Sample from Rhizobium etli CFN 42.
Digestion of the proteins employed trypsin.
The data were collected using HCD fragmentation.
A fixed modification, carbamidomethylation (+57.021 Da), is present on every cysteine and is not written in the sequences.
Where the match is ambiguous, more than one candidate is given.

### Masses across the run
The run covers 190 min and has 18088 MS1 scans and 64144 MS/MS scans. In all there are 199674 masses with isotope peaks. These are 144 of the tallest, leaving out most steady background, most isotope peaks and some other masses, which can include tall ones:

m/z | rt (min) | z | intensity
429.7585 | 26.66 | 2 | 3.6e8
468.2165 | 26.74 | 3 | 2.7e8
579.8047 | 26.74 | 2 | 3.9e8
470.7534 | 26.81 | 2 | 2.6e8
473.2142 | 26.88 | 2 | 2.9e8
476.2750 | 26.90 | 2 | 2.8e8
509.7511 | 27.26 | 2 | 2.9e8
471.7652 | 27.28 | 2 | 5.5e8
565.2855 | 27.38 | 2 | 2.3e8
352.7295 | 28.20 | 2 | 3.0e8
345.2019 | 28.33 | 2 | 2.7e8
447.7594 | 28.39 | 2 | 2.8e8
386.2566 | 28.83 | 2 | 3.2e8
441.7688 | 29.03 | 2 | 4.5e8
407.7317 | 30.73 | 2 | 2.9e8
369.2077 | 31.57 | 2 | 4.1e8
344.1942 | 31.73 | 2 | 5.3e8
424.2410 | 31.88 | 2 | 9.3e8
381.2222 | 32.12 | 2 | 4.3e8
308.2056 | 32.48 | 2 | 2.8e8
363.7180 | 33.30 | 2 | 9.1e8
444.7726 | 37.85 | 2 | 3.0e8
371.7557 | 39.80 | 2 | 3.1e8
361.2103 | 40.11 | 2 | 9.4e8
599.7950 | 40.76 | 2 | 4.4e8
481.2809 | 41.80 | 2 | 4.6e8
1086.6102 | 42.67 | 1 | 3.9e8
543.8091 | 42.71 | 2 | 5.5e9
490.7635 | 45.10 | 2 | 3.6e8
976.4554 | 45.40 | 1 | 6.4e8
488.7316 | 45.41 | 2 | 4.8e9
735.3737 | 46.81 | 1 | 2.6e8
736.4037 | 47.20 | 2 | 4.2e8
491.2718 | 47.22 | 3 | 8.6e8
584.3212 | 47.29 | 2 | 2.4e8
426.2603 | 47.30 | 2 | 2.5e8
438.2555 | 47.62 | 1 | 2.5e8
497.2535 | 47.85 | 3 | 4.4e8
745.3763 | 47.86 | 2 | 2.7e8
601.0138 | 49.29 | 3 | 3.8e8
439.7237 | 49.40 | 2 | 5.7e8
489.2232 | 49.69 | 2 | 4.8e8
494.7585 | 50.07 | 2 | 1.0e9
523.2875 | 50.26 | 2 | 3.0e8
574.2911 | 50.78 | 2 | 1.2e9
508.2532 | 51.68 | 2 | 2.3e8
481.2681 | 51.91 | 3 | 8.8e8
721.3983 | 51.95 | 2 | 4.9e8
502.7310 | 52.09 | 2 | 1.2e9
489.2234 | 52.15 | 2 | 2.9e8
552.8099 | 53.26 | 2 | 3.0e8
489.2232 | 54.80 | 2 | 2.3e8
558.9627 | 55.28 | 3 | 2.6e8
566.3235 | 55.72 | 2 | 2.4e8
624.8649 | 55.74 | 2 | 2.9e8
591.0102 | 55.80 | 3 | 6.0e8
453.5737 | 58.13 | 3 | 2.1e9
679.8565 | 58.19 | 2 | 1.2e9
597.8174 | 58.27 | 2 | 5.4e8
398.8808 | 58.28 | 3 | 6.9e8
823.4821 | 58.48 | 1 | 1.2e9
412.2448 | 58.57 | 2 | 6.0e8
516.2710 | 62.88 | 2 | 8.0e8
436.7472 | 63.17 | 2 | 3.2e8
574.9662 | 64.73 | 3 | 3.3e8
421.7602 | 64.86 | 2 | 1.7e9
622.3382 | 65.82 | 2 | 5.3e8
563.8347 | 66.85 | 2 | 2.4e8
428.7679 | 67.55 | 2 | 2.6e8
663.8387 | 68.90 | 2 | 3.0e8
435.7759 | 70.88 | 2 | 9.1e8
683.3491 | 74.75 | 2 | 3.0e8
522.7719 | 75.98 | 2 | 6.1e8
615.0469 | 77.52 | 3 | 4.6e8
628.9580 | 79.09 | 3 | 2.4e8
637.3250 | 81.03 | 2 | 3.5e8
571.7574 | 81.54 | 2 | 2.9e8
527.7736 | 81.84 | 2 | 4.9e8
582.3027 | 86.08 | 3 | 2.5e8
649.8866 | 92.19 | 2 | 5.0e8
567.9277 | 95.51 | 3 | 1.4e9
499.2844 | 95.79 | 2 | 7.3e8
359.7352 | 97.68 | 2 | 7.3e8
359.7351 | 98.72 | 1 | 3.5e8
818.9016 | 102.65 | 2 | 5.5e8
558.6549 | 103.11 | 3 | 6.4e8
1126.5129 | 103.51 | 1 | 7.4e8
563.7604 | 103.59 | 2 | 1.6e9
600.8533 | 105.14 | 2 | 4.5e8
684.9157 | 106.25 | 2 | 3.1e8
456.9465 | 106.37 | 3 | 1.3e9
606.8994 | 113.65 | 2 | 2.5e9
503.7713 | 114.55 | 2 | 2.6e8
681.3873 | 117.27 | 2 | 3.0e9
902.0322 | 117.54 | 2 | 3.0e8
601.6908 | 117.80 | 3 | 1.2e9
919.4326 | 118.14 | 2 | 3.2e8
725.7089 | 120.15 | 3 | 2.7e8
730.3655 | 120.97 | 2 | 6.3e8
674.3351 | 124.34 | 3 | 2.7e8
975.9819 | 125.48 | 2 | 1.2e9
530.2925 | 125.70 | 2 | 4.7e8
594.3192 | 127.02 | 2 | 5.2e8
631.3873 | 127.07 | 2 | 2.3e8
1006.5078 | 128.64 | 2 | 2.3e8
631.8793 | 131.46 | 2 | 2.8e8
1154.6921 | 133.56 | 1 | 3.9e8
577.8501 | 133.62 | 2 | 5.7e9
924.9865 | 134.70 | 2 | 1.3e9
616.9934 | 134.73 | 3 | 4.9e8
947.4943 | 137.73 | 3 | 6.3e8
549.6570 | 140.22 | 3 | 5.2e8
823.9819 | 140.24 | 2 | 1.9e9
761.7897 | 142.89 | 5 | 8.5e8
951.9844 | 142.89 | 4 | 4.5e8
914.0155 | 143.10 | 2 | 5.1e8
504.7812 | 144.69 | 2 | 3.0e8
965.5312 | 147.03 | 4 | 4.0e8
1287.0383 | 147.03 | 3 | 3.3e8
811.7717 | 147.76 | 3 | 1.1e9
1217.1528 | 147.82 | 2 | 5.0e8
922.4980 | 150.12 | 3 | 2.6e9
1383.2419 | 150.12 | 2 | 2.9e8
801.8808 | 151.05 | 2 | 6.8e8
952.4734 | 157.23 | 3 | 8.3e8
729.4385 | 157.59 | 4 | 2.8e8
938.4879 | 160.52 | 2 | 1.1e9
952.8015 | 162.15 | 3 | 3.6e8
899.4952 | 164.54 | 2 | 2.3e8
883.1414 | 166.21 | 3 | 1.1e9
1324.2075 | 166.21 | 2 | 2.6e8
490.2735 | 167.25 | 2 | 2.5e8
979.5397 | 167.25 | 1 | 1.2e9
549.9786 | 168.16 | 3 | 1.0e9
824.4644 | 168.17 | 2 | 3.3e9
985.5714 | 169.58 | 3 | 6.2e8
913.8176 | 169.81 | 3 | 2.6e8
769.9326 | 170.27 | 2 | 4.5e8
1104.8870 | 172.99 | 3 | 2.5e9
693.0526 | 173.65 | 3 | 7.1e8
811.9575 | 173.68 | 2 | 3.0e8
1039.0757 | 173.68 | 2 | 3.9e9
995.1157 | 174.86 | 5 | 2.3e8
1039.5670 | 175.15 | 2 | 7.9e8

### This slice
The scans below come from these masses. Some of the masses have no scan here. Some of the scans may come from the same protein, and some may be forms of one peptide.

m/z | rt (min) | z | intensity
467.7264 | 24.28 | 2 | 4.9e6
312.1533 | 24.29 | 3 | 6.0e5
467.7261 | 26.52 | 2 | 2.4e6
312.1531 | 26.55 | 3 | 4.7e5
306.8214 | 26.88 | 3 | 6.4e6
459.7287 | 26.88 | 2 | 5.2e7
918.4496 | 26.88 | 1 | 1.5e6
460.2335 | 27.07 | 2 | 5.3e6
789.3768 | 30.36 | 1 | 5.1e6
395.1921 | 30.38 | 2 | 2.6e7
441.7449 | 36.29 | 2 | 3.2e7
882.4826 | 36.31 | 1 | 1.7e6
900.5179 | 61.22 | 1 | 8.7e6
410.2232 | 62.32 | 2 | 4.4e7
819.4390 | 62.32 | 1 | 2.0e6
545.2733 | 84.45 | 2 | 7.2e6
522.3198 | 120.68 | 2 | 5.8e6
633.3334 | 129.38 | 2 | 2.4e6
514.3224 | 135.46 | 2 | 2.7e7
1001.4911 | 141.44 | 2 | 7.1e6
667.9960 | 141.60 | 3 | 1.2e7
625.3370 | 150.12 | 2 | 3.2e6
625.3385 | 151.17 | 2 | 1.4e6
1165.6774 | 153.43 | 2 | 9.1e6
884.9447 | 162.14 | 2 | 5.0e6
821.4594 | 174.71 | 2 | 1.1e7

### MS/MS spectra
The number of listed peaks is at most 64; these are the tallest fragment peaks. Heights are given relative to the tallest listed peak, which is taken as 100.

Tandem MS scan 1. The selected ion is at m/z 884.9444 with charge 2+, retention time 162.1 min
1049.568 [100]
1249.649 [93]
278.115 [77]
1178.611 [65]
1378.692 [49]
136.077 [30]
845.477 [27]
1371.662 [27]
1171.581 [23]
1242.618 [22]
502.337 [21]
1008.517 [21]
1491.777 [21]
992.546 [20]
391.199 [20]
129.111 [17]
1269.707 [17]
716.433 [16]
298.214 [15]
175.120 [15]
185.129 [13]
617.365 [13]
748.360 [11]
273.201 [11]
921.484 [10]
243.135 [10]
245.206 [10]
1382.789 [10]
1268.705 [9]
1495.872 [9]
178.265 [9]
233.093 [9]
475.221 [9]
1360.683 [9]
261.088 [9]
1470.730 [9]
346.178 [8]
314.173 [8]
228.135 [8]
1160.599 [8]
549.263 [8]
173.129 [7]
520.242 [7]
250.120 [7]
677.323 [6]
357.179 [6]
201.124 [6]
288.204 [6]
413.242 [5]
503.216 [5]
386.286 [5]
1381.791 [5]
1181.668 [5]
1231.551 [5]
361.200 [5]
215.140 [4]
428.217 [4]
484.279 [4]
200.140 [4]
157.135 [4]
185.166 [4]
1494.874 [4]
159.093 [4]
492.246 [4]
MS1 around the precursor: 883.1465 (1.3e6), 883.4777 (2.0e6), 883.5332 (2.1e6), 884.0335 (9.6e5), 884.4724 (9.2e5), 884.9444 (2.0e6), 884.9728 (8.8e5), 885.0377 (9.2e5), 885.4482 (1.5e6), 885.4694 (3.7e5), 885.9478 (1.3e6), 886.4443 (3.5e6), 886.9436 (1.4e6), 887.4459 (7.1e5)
Ion assignments: 175.120 [y1 +R], 288.204 [y2 +L], 502.337 [y4 +TI], 617.365 [y5 +D], 716.433 [y6 +V], 845.477 [y7 +E], 992.546 [y8 +F], 1049.568 [y9 +G], 1178.611 [y10 +E], 1249.649 [y11 +A], 1378.692 [y12 +E], 1491.777 [y13 +L], 278.115 [b2 +YN], 391.199 [b3 +L], 520.242 [b4 +E], 1160.599 [y10-H2O], 1360.683 [y12-H2O], 261.088 [b2-NH3], 503.216 [b4-NH3], 250.120 [a2], 492.246 [a4], 200.140 [NL-CO internal], 215.140 [TI internal], 228.135 [NL internal], 243.135 [LE internal], 314.173 [LEA internal], 357.179 [NLE internal], 428.217 [NLEA internal], 136.077 [immonium Y]
What it could be:
- YNLEAEGFEVDTILR, probability 0.99
From: Phosphate regulon transcriptional regulatory protein PhoB (phoB, Q2KCV3)

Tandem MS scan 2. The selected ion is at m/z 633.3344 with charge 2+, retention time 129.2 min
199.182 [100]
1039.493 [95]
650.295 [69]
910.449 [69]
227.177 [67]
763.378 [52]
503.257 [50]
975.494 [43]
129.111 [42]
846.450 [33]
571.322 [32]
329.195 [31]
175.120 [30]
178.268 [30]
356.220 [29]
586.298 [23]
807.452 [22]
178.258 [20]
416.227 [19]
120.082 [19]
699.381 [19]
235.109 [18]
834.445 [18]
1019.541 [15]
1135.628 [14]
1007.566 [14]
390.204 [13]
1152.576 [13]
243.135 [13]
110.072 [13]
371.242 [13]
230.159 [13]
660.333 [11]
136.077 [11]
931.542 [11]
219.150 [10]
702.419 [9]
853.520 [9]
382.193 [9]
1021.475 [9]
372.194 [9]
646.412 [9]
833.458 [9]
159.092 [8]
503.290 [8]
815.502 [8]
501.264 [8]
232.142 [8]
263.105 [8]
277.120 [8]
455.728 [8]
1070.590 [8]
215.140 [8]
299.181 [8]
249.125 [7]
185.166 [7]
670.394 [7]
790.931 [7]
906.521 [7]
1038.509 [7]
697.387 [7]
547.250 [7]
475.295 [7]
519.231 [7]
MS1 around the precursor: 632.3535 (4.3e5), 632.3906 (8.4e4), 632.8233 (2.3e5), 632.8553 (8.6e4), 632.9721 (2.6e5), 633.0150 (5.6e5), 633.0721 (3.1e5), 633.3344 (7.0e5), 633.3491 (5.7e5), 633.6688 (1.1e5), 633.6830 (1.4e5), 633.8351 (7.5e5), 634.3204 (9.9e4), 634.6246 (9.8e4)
Ion assignments: 175.120 [y1 +R], 232.142 [y2 +G], 329.195 [y3 +P], 416.227 [y4 +S], 503.257 [y5 +S], 650.295 [y6 +M(ox)], 763.378 [y7 +L], 382.193 [y7^2], 910.449 [y8 +F], 455.728 [y8^2], 1039.493 [y9 +E], 1152.576 [y10 +L], 227.177 [b2 +LL], 356.220 [b3 +E], 503.290 [b4 +F], 586.298 [y6-CH4SO], 699.381 [y7-CH4SO], 846.450 [y8-CH4SO], 975.494 [y9-CH4SO], 1021.475 [y9-H2O], 199.182 [a2], 475.295 [a4], 215.140 [LE-CO internal], 243.135 [LE internal], 249.125 [EF-CO internal], 277.120 [EF internal], 372.194 [LEF-H2O internal], 390.204 [LEF internal], 120.082 [immonium F]
What it could be:
- LLEFLM(ox)SSPGR, probability 0.99
From: Phosphate regulon transcriptional regulatory protein PhoB (phoB, Q2KCV3)

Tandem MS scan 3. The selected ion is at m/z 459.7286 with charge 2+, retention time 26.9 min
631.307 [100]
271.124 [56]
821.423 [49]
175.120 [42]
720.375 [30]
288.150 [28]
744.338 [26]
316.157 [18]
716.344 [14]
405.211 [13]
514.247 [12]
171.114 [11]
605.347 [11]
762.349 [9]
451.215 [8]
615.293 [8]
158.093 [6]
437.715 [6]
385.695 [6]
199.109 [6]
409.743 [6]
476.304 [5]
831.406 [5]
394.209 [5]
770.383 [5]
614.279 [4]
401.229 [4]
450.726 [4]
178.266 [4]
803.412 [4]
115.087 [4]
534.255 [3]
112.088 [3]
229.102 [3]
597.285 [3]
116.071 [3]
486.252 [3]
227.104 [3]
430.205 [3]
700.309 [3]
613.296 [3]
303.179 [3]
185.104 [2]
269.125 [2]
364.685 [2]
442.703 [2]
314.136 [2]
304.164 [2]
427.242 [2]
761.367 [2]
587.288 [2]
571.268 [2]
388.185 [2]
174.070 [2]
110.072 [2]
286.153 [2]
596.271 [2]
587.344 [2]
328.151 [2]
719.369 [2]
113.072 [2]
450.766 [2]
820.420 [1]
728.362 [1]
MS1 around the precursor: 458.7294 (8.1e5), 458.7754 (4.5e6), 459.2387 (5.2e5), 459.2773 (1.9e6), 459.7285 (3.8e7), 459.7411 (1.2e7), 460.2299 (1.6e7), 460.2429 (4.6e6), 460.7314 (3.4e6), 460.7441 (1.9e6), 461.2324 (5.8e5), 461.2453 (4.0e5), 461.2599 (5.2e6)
Ion assignments: 175.120 [y1 +R], 304.164 [y2 +E], 405.211 [y3 +T], 534.255 [y4 +E], 631.307 [y5 +P], 316.157 [y5^2], 394.209 [y6^2 +R], 288.150 [b2 +MR], 514.247 [b4 +PE], 615.293 [b5 +T], 744.338 [b6 +E], 158.093 [y1-NH3], 286.153 [y2-H2O], 388.185 [y3-NH3], 613.296 [y5-H2O], 614.279 [y5-NH3], 770.383 [y6-NH3], 385.695 [y6-NH3^2], 271.124 [b2-NH3], 597.285 [b5-H2O], 486.252 [a4], 716.344 [a6], 450.726 [precursor-H2O^2], 451.215 [precursor-NH3^2], 199.109 [PE-CO internal], 227.104 [PE internal], 328.151 [PET internal], 112.088 [immonium R-NH3]
What it could be:
- MRPETER, probability 0.99
From: Phosphate regulon transcriptional regulatory protein PhoB (phoB, Q2KCV3)

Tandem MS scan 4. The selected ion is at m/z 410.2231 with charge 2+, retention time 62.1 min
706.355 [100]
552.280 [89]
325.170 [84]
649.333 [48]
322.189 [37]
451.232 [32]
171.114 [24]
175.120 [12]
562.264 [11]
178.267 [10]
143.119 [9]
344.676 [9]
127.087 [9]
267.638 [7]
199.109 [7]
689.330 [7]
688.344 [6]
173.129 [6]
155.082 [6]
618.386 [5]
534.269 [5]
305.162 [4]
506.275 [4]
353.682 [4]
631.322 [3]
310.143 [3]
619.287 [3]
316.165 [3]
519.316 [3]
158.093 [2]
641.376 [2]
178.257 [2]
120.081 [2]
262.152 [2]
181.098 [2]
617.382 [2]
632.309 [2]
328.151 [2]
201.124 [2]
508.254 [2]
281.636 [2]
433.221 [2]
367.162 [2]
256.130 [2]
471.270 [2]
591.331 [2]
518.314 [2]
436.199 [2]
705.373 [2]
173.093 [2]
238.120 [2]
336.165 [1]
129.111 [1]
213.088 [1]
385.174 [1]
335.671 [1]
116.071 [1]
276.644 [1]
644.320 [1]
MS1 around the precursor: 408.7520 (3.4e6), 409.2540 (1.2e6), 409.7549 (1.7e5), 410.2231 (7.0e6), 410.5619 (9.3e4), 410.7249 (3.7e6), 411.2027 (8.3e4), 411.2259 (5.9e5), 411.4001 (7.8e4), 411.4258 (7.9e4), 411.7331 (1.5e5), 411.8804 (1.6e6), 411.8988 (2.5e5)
Ion assignments: 175.120 [y1 +R], 322.189 [y2 +F], 451.232 [y3 +E], 552.280 [y4 +T], 276.644 [y4^2], 649.333 [y5 +P], 325.170 [y5^2], 706.355 [y6 +G], 353.682 [y6^2], 171.114 [b2 +LG], 158.093 [y1-NH3], 305.162 [y2-NH3], 433.221 [y3-H2O], 534.269 [y4-H2O], 267.638 [y4-H2O^2], 631.322 [y5-H2O], 632.309 [y5-NH3], 316.165 [y5-H2O^2], 688.344 [y6-H2O], 689.330 [y6-NH3], 344.676 [y6-H2O^2], 143.119 [a2], 127.087 [GP-CO internal], 155.082 [GP internal], 181.098 [PT-H2O internal], 199.109 [PT internal], 238.120 [GPT-H2O internal], 256.130 [GPT internal], 310.143 [PTE-H2O internal], 328.151 [PTE internal], 385.174 [GPTE internal], 120.081 [immonium F]
What it could be:
- LGPTEFR, probability 0.99
From: Phosphate regulon transcriptional regulatory protein PhoB (phoB, Q2KCV3)

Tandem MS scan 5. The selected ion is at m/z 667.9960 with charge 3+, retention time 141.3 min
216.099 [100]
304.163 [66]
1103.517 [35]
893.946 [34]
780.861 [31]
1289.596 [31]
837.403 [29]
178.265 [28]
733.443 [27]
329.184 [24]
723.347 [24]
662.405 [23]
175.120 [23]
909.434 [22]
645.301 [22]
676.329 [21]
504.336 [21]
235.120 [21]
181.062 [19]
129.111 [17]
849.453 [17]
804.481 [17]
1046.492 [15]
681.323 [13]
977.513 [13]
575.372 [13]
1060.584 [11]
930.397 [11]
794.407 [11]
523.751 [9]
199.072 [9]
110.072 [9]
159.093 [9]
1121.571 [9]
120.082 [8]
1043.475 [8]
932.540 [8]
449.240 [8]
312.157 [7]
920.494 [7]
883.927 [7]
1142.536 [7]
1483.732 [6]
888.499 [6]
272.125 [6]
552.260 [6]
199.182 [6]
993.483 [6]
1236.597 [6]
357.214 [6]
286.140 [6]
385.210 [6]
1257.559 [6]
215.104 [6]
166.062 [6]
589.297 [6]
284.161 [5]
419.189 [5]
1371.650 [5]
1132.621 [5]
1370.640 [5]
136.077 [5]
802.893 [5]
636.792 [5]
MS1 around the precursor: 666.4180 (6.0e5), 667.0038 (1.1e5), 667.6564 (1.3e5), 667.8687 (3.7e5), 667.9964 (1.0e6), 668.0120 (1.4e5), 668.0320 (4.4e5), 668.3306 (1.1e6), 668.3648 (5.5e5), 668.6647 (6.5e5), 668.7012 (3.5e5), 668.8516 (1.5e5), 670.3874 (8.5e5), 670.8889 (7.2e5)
Ion assignments: 175.120 [y1 +R], 304.163 [y2 +E], 419.189 [y3 +D], 681.323 [y5 +YV], 794.407 [y6 +I], 909.434 [y7 +D], 1046.492 [y8 +H], 523.751 [y8^2], 1103.517 [y9 +G], 552.260 [y9^2], 1289.596 [y10 +W], 645.301 [y10^2], 723.347 [y12^2 +GV], 780.861 [y13^2 +D], 837.403 [y14^2 +L], 893.946 [y15^2 +L], 216.099 [b2 +SQ], 329.184 [b3 +L], 636.792 [y10-NH3^2], 1371.650 [y11-NH3], 199.072 [b2-NH3], 312.157 [b3-NH3], 215.104 [VD internal], 272.125 [DGV internal], 286.140 [LDG internal], 385.210 [LDGV internal], 110.072 [immonium H], 136.077 [immonium Y], 159.093 [immonium W]
What it could be:
- SQLLDGVWGHDIYVDER, probability 0.99
From: Phosphate regulon transcriptional regulatory protein PhoB (phoB, Q2KCV3)

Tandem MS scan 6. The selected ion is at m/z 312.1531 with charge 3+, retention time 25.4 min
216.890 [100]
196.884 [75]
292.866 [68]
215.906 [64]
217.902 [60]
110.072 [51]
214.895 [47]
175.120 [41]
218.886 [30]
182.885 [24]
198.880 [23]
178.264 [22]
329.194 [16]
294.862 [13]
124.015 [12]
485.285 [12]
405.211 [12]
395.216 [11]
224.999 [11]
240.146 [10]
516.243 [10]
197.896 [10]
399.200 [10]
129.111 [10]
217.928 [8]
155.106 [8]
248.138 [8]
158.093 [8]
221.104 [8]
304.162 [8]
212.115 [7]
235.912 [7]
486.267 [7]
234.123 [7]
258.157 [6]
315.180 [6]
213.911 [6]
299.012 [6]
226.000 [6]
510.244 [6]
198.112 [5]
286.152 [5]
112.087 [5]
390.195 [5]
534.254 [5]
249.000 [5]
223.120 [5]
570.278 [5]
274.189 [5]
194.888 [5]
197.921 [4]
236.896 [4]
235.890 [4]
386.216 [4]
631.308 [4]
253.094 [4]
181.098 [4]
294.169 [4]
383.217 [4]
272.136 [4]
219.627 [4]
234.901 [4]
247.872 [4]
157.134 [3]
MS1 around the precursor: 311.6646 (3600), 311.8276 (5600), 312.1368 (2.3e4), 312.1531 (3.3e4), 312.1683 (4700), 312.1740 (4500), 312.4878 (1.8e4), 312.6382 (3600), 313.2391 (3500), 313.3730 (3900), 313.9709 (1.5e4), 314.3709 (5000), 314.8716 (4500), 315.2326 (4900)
Compared with scan 3, the neutral mass is about 15.99 Da heavier. Shared peaks include scan 3's y1, y2, y3, y4 and y5.
Ion assignments: 175.120 [y1 +R], 304.162 [y2 +E], 405.211 [y3 +T], 534.254 [y4 +E], 631.308 [y5 +P], 158.093 [y1-NH3], 286.152 [y2-H2O], 516.243 [y4-H2O], 240.146 [b2-CH4SO], 112.087 [immonium R-NH3]
What it could be:
- M(ox)RPETER, probability 0.90
From: Phosphate regulon transcriptional regulatory protein PhoB (phoB, Q2KCV3)

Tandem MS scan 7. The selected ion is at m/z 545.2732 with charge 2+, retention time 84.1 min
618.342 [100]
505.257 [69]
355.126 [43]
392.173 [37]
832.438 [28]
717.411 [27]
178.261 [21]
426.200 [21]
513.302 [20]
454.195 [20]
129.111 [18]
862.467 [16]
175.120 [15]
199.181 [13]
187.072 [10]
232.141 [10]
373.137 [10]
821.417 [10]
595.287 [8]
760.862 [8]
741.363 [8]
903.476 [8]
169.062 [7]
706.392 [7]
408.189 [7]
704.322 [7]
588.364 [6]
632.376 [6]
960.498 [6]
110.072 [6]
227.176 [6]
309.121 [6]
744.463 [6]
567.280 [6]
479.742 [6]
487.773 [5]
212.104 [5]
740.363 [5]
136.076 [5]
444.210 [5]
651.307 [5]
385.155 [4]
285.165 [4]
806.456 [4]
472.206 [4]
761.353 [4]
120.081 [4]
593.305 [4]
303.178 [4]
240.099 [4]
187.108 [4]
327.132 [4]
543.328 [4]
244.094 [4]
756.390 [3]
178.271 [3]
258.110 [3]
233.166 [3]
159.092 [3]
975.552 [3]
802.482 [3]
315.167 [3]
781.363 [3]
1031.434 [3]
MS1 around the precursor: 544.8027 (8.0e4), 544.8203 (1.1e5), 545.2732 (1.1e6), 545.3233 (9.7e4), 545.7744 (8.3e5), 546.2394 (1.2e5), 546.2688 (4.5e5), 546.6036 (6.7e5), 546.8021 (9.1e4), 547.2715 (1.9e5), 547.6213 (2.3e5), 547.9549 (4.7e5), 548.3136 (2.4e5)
Ion assignments: 175.120 [y1 +R], 232.141 [y2 +G], 392.173 [y3 +C], 505.257 [y4 +L], 618.342 [y5 +L], 717.411 [y6 +V], 832.438 [y7 +D], 903.476 [y8 +A], 960.498 [y9 +G], 187.072 [b2 +EG], 258.110 [b3 +A], 373.137 [b4 +D], 472.206 [b5 +V], 169.062 [b2-H2O], 240.099 [b3-H2O], 355.126 [b4-H2O], 454.195 [b5-H2O], 567.280 [b6-H2O], 444.210 [a5], 199.181 [LL-CO internal], 227.176 [LL internal], 244.094 [GAD internal]
What it could be:
- EGADVLLCGR, probability 0.99
From: Probable 3-oxoacyl-[acyl-carrier-protein] reductase protein (RHE_CH01307, Q2KAM4)

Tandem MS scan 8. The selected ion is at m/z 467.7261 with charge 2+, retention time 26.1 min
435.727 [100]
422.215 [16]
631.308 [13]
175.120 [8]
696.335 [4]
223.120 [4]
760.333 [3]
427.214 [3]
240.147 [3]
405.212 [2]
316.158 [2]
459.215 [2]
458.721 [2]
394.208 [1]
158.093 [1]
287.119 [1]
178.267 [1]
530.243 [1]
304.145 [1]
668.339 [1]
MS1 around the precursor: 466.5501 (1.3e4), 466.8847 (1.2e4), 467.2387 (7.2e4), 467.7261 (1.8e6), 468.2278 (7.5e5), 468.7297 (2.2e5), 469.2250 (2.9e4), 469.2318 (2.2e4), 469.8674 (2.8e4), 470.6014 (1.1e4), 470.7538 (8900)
The same neutral mass as scan 6, at another charge. The peaks in common include that scan's y1, y3 and y5.
Ion assignments: 175.120 [y1 +R], 405.212 [y3 +TE], 631.308 [y5 +PE], 316.158 [y5^2], 394.208 [y6^2 +R], 304.145 [b2 +M(ox)R], 530.243 [b4 +PE], 760.333 [b6 +TE], 158.093 [y1-NH3], 240.147 [b2-CH4SO], 287.119 [b2-NH3], 696.335 [b6-CH4SO], 435.727 [precursor-CH4SO^2], 458.721 [precursor-H2O^2], 459.215 [precursor-NH3^2]
What it could be:
- M(ox)RPETER, probability 0.99
From: Phosphate regulon transcriptional regulatory protein PhoB (phoB, Q2KCV3)

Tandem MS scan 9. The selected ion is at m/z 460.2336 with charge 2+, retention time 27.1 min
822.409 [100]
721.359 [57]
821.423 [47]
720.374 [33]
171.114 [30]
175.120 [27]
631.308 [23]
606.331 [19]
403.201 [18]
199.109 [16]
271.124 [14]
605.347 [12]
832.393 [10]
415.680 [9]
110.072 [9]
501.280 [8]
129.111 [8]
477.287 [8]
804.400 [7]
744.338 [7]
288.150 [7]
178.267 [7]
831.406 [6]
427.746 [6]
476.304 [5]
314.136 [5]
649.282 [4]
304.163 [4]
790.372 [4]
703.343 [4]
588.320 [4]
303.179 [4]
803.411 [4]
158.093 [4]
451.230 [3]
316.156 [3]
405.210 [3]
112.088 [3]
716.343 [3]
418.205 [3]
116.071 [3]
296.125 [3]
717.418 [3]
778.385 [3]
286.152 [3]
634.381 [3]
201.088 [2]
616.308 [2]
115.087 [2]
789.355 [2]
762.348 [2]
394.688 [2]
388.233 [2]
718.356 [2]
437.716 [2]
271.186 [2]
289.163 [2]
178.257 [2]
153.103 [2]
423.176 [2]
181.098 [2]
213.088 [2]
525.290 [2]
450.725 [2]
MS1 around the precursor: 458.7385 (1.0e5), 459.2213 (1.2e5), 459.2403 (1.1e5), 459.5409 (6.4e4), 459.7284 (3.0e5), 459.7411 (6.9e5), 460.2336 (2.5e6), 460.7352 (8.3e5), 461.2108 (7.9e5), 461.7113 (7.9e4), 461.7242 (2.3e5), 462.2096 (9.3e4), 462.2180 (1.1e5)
Ion assignments: 175.120 [y1 +R], 304.163 [y2 +E], 405.210 [y3 +T], 631.308 [y5 +PE], 316.156 [y5^2], 288.150 [b2 +MR], 744.338 [b6], 158.093 [y1-NH3], 286.152 [y2-H2O], 271.124 [b2-NH3], 716.343 [a6], 450.725 [precursor-H2O^2], 112.088 [immonium R-NH3], 451.230 [precursor-H2O^2 13C]
What it could be:
- MRPETER with an M+1 precursor, probability 0.90
From: Phosphate regulon transcriptional regulatory protein PhoB (phoB, Q2KCV3)

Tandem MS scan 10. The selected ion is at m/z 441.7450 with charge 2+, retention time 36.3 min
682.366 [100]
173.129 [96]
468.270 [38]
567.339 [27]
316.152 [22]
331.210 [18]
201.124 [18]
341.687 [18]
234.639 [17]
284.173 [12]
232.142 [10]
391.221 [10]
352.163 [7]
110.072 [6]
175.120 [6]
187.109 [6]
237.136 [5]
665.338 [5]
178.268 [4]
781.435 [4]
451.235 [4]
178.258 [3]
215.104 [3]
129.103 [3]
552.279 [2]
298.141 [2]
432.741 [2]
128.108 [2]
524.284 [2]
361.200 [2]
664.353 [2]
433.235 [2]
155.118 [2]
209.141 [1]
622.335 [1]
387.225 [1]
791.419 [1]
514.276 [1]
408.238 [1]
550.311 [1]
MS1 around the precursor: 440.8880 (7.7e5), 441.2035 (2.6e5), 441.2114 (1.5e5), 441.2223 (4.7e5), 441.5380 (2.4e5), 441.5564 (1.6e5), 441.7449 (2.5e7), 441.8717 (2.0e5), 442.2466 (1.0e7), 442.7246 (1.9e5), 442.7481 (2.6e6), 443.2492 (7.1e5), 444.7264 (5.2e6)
Ion assignments: 175.120 [y1 +R], 232.142 [y2 +G], 331.210 [y3 +V], 468.270 [y4 +H], 234.639 [y4^2], 567.339 [y5 +V], 284.173 [y5^2], 682.366 [y6 +D], 341.687 [y6^2], 781.435 [y7 +V], 391.221 [y7^2], 201.124 [b2 +TV], 316.152 [b3 +D], 552.279 [b5 +VH], 550.311 [y5-NH3], 664.353 [y6-H2O], 665.338 [y6-NH3], 298.141 [b3-H2O], 173.129 [a2], 524.284 [a5], 432.741 [precursor-H2O^2], 433.235 [precursor-NH3^2], 187.109 [VD-CO internal], 209.141 [VH-CO internal], 215.104 [VD internal], 237.136 [VH internal], 352.163 [DVH internal], 451.235 [VDVH internal], 110.072 [immonium H]
What it could be:
- TVDVHVGR, probability 0.99
From: Phosphate regulon transcriptional regulatory protein PhoB (phoB, Q2KCV3)

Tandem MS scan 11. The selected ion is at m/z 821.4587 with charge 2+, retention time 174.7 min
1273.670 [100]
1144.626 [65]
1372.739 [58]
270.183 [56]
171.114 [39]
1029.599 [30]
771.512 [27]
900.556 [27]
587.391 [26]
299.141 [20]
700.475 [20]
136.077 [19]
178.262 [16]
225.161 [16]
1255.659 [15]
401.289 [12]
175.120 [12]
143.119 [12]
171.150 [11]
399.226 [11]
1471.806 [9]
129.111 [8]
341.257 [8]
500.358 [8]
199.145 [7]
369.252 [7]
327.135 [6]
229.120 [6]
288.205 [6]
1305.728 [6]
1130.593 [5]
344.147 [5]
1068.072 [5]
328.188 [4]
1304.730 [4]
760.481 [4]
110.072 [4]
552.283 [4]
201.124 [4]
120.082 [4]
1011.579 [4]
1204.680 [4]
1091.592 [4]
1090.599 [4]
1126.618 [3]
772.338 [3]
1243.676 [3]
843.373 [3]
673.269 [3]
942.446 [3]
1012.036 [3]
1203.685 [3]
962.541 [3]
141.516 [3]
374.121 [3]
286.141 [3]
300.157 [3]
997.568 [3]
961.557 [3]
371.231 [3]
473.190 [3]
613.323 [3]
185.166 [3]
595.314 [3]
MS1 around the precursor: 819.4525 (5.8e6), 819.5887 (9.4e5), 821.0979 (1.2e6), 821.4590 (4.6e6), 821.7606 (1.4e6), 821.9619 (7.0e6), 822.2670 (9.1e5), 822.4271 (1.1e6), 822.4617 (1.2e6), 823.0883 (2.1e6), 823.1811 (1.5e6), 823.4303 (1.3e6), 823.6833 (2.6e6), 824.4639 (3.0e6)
Ion assignments: 175.120 [y1 +R], 288.205 [y2 +L], 401.289 [y3 +L], 500.358 [y4 +V], 587.391 [y5 +S], 700.475 [y6 +L], 771.512 [y7 +A], 900.556 [y8 +E], 1029.599 [y9 +E], 1144.626 [y10 +D], 1273.670 [y11 +E], 1372.739 [y12 +V], 1471.806 [y13 +V], 171.114 [b2 +VA], 270.183 [b3 +V], 369.252 [b4 +V], 613.323 [b6 +ED], 942.446 [b9 +EEA], 1011.579 [y9-H2O], 1126.618 [y10-H2O], 1255.659 [y11-H2O], 595.314 [b6-H2O], 143.119 [a2], 341.257 [a4], 171.150 [VV-CO internal], 199.145 [VV internal], 201.124 [LS internal], 229.120 [VE internal], 328.188 [VVE internal], 344.147 [VED internal], 371.231 [ALSV internal], 374.121 [EDE internal], 399.226 [AVVE internal], 473.190 [VEDE internal]
What it could be:
- VAVVEDEEALSVLLR, probability 0.99
From: Phosphate regulon transcriptional regulatory protein PhoB (phoB, Q2KCV3)

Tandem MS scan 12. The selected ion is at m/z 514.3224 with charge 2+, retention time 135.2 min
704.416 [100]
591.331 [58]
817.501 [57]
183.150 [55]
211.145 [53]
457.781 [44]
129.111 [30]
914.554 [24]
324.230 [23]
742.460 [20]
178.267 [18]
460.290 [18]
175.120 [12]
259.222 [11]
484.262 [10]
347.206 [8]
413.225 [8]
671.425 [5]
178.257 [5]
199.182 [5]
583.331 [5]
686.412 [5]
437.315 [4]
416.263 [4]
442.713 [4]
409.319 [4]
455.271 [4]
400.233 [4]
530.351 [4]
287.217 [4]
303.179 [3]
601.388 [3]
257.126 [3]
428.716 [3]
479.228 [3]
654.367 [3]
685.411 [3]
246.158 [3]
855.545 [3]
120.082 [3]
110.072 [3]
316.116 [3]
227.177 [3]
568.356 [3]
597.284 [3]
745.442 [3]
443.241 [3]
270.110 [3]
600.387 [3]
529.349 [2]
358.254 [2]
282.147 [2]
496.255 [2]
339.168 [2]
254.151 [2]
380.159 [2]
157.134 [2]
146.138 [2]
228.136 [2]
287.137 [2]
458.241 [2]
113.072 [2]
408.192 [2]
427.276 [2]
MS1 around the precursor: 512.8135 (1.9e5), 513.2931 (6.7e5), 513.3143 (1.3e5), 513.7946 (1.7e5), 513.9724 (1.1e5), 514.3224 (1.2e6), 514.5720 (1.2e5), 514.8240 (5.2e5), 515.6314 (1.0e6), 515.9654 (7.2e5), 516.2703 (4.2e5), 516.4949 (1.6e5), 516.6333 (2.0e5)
Ion assignments: 175.120 [y1 +R], 246.158 [y2 +A], 347.206 [y3 +T], 460.290 [y4 +L], 591.331 [y5 +M], 704.416 [y6 +I], 817.501 [y7 +I], 914.554 [y8 +P], 457.781 [y8^2], 211.145 [b2 +LP], 324.230 [b3 +I], 437.315 [b4 +I], 568.356 [b5 +M], 686.412 [y6-H2O], 183.150 [a2], 409.319 [a4], 199.182 [II-CO internal], 227.177 [II internal], 455.271 [PIIM internal]
What it could be:
- LPIIMLTAR, probability 0.60
- IPILMLTAR, probability 0.40
From: Phosphate regulon transcriptional regulatory protein PhoB (phoB, Q2KCV3)

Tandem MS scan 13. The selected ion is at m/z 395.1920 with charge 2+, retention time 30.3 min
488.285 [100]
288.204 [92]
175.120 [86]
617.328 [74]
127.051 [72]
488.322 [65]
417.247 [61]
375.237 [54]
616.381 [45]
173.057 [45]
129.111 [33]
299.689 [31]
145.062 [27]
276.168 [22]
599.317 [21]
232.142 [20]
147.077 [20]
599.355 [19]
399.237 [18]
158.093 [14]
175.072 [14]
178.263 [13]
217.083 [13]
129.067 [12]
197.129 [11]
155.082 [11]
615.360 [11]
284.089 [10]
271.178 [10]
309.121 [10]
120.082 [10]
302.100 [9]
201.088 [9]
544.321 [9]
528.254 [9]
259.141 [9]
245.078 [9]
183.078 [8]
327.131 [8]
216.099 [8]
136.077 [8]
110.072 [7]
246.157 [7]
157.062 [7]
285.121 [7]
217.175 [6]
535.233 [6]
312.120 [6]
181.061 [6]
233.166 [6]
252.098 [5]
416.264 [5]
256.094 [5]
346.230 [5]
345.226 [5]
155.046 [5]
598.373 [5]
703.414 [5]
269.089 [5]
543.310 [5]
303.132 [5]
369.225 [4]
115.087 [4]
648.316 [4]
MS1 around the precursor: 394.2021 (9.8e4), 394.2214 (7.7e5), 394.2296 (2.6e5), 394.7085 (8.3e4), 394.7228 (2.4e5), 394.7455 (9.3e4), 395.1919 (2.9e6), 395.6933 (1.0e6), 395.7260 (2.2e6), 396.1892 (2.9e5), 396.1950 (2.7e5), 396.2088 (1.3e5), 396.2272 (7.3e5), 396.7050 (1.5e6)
Ion assignments: 175.120 [y1 +R], 288.204 [y2 +I], 417.247 [y3 +E], 488.285 [y4 +A], 617.328 [y5 +E], 173.057 [b2 +GD], 302.100 [b3 +E], 158.093 [y1-NH3], 271.178 [y2-NH3], 399.237 [y3-H2O], 599.317 [y5-H2O], 155.046 [b2-H2O], 284.089 [b3-H2O], 145.062 [a2], 183.078 [EA-H2O internal], 201.088 [EA internal], 217.083 [DE-CO internal], 245.078 [DE internal]
What it could be:
- GDEAEIR, probability 0.99
From: Phosphate regulon transcriptional regulatory protein PhoB (phoB, Q2KCV3)

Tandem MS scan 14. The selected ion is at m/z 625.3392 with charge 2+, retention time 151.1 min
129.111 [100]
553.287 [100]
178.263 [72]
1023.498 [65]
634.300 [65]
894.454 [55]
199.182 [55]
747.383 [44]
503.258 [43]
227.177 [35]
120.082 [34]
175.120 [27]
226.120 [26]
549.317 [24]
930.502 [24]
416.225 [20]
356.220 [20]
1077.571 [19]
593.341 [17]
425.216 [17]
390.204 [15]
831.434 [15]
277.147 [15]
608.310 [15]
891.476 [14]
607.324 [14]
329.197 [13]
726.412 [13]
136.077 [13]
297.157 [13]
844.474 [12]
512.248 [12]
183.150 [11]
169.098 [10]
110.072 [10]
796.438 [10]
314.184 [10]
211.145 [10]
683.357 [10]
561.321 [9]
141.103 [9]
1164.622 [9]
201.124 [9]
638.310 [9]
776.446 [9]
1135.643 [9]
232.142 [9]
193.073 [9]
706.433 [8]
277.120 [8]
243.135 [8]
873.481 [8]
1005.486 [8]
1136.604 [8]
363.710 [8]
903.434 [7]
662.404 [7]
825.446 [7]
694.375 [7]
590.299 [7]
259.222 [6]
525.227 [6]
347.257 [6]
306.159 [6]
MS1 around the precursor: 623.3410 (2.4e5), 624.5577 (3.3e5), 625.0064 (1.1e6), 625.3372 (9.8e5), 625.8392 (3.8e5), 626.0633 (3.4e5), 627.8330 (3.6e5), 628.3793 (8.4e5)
Against scan 2, the neutral mass is about 15.99 Da lighter. Shared peaks include that scan's b2, b3, y1, y2, y3, y4 and y5. Shifted by that mass: scan 2's y6 to 634.300, y7 to 747.383, y8 to 894.454, y9 to 1023.498.
Ion assignments: 175.120 [y1 +R], 232.142 [y2 +G], 329.197 [y3 +P], 416.225 [y4 +S], 503.258 [y5 +S], 634.300 [y6 +M], 747.383 [y7 +L], 894.454 [y8 +F], 1023.498 [y9 +E], 512.248 [y9^2], 227.177 [b2 +LL], 356.220 [b3 +E], 1005.486 [y9-H2O], 199.182 [a2], 390.204 [LEF internal], 120.082 [immonium F]
What it could be:
- LLEFLMSSPGR, probability 0.99
From: Phosphate regulon transcriptional regulatory protein PhoB (phoB, Q2KCV3)

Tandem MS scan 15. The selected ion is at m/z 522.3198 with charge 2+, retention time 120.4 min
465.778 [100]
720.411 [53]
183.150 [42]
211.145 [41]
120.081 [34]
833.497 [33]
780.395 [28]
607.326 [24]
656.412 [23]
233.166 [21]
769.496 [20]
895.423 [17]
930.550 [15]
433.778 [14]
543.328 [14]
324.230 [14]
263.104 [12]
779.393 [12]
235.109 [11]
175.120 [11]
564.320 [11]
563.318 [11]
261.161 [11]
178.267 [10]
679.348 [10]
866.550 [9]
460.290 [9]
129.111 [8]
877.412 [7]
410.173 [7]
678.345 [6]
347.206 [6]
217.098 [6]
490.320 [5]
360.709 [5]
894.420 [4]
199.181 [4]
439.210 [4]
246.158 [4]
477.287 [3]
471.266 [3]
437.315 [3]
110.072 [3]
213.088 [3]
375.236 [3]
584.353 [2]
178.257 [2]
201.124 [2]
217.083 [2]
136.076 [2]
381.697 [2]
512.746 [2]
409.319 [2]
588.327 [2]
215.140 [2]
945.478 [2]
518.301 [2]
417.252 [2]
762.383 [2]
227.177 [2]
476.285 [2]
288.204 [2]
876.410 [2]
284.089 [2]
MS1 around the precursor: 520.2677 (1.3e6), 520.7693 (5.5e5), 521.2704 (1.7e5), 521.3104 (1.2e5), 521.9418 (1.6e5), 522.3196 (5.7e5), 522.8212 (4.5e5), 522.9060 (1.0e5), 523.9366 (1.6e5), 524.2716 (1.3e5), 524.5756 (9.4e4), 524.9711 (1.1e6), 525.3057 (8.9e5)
Ion assignments: 175.120 [y1 +R], 246.158 [y2 +A], 347.206 [y3 +T], 460.290 [y4 +L], 607.326 [y5 +M(ox)], 720.411 [y6 +I], 360.709 [y6^2], 833.497 [y7 +I], 417.252 [y7^2], 930.550 [y8 +P], 465.778 [y8^2], 211.145 [b2 +LP], 324.230 [b3 +I], 437.315 [b4 +I], 584.353 [b5 +M(ox)], 543.328 [y5-CH4SO], 656.412 [y6-CH4SO], 769.496 [y7-CH4SO], 866.550 [y8-CH4SO], 433.778 [y8-CH4SO^2], 183.150 [a2], 409.319 [a4], 490.320 [precursor-CH4SO^2], 199.181 [II-CO internal], 215.140 [LT internal], 227.177 [II internal], 471.266 [PIIM(ox) internal]
What it could be:
- LPIIM(ox)LTAR, probability 0.60
- IPILM(ox)LTAR, probability 0.40
From: Phosphate regulon transcriptional regulatory protein PhoB (phoB, Q2KCV3)

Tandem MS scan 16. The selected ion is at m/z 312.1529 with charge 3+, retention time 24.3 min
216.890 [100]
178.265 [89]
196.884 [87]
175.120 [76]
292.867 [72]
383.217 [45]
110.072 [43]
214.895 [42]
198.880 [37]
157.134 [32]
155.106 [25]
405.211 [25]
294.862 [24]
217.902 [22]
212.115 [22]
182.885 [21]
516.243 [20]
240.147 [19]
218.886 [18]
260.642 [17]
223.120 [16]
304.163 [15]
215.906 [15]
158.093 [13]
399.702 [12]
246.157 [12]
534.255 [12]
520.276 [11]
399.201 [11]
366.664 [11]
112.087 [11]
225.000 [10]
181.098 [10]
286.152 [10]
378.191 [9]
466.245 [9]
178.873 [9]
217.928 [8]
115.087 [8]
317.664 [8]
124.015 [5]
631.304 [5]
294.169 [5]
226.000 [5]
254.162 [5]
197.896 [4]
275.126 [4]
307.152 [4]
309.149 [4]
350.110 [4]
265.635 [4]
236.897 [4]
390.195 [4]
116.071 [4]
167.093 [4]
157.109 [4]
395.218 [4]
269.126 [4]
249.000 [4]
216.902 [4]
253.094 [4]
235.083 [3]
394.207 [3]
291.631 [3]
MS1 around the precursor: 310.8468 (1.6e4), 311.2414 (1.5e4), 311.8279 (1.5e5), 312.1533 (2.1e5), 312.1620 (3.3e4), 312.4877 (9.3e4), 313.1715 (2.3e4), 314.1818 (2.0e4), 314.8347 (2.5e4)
The same precursor as scan 6. The peaks in common include that scan's y1, y2, y3, y4 and y5.
Ion assignments: 175.120 [y1 +R], 304.163 [y2 +E], 405.211 [y3 +T], 534.255 [y4 +E], 631.304 [y5 +P], 394.207 [y6^2 +R], 157.109 [y1-H2O], 158.093 [y1-NH3], 286.152 [y2-H2O], 516.243 [y4-H2O], 307.152 [y5-H2O^2], 240.147 [b2-CH4SO], 466.245 [b4-CH4SO], 112.087 [immonium R-NH3]
What it could be:
- M(ox)RPETER, probability 0.99
From: Phosphate regulon transcriptional regulatory protein PhoB (phoB, Q2KCV3)

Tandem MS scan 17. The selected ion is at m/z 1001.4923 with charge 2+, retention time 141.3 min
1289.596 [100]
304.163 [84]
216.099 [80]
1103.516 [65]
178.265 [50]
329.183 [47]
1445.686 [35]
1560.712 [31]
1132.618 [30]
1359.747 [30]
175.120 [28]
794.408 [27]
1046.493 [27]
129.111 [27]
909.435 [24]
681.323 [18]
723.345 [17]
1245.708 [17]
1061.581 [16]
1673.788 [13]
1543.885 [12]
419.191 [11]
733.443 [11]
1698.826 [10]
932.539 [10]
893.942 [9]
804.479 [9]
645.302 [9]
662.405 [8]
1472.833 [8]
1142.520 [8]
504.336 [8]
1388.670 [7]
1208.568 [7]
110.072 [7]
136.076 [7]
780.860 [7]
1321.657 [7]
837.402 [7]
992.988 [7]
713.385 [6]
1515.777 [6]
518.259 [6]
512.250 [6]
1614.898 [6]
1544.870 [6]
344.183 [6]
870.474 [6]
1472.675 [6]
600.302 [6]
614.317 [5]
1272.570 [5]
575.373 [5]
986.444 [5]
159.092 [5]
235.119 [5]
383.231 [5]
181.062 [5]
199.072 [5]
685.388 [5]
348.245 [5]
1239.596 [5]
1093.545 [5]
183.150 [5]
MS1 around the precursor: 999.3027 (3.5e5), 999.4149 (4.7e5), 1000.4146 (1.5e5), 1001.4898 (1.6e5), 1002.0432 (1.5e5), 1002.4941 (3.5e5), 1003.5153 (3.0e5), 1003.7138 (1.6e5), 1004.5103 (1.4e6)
The same neutral mass as scan 5, at another charge and at about the same time. Shared peaks include scan 5's y8, y9, y10, y10^2, y12^2, y13^2, y14^2 and y15^2.
Ion assignments: 175.120 [y1 +R], 304.163 [y2 +E], 419.191 [y3 +D], 518.259 [y4 +V], 681.323 [y5 +Y], 794.408 [y6 +I], 909.435 [y7 +D], 1046.493 [y8 +H], 1103.516 [y9 +G], 1289.596 [y10 +W], 645.302 [y10^2], 1388.670 [y11 +V], 1445.686 [y12 +G], 723.345 [y12^2], 1560.712 [y13 +D], 780.860 [y13^2], 1673.788 [y14 +L], 837.402 [y14^2], 893.942 [y15^2 +L], 216.099 [b2 +SQ], 329.183 [b3 +L], 614.317 [b6 +LDG], 713.385 [b7 +V], 1093.545 [b10 +WGH], 1208.568 [b11 +D], 1321.657 [b12 +I], 1698.826 [b15 +YVD], 1272.570 [y10-NH3], 199.072 [b2-NH3], 685.388 [a7], 110.072 [immonium H], 136.076 [immonium Y], 159.092 [immonium W]
What it could be:
- SQLLDGVWGHDIYVDER, probability 0.99
From: Phosphate regulon transcriptional regulatory protein PhoB (phoB, Q2KCV3)

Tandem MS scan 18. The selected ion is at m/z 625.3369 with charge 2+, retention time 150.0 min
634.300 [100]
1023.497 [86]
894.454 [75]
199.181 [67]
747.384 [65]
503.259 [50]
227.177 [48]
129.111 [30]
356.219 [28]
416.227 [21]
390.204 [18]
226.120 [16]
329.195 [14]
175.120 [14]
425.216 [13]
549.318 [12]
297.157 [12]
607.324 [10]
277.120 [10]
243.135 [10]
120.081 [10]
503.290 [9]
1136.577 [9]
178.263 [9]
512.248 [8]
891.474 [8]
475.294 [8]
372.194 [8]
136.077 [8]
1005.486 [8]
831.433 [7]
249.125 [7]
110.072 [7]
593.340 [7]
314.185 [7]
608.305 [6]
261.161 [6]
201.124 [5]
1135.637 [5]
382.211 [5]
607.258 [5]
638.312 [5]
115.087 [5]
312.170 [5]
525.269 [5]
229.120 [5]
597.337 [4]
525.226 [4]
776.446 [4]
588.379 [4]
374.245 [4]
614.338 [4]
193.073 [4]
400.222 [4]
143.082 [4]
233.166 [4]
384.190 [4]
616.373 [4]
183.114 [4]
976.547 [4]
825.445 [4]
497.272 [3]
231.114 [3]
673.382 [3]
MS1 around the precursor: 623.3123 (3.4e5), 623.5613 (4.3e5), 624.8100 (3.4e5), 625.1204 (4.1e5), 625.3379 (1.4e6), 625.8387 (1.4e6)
Same precursor as scan 14. Shared peaks include scan 14's y3, y4, y5, y6, y7, y8, y9 and y9^2.
Ion assignments: 175.120 [y1 +R], 329.195 [y3 +PG], 416.227 [y4 +S], 503.259 [y5 +S], 634.300 [y6 +M], 747.384 [y7 +L], 894.454 [y8 +F], 1023.497 [y9 +E], 512.248 [y9^2], 1136.577 [y10 +L], 227.177 [b2 +LL], 356.219 [b3 +E], 503.290 [b4 +F], 616.373 [b5 +L], 312.170 [y3-NH3], 1005.486 [y9-H2O], 199.181 [a2], 475.294 [a4], 588.379 [a5], 233.166 [FL-CO internal], 243.135 [LE internal], 249.125 [EF-CO internal], 261.161 [FL internal], 277.120 [EF internal], 372.194 [LEF-H2O internal], 390.204 [LEF internal], 120.081 [immonium F]
What it could be:
- LLEFLMSSPGR, probability 0.99
From: Phosphate regulon transcriptional regulatory protein PhoB (phoB, Q2KCV3)

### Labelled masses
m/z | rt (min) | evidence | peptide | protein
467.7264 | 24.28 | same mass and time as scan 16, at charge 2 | M(ox)RPETER | phoB
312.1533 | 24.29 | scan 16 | M(ox)RPETER | phoB
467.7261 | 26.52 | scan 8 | M(ox)RPETER | phoB
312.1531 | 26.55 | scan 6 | M(ox)RPETER | phoB
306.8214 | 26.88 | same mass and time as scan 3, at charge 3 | MRPETER | phoB
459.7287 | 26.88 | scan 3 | MRPETER | phoB
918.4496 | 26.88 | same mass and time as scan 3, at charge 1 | MRPETER | phoB
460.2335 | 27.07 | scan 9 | MRPETER with an M+1 precursor | phoB
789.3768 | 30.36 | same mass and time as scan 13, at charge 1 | GDEAEIR | phoB
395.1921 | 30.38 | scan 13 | GDEAEIR | phoB
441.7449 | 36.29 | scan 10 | TVDVHVGR | phoB
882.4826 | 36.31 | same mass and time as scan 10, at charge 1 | TVDVHVGR | phoB
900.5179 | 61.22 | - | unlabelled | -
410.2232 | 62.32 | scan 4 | LGPTEFR | phoB
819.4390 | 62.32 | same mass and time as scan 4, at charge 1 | LGPTEFR | phoB
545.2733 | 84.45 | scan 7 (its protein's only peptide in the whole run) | EGADVLLCGR | Probable 3-oxoacyl-[acyl-carrier-protein] reductase protein (Q2KAM4) (rests on one peptide)
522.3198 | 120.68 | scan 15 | LPIIM(ox)LTAR (I or L uncertain) | phoB
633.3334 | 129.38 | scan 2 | LLEFLM(ox)SSPGR | phoB
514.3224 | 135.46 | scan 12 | LPIIMLTAR (I or L uncertain) | phoB
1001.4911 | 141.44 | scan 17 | SQLLDGVWGHDIYVDER | phoB
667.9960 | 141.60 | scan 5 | SQLLDGVWGHDIYVDER | phoB
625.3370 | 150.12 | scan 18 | LLEFLMSSPGR | phoB
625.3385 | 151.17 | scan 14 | LLEFLMSSPGR | phoB
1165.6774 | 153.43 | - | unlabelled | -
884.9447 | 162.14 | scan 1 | YNLEAEGFEVDTILR | phoB
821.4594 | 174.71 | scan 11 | VAVVEDEEALSVLLR | phoB

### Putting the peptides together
- Scans 1, 2, 3, 4, 5, 6, 8, 9, 10, 11, 12, 13, 14, 15, 16, 17 and 18: 9 peptides of Phosphate regulon transcriptional regulatory protein PhoB (phoB, Q2KCV3). These scans cover residues 5-41, 70-85, 155-172 and 177-201 of its 227 residues.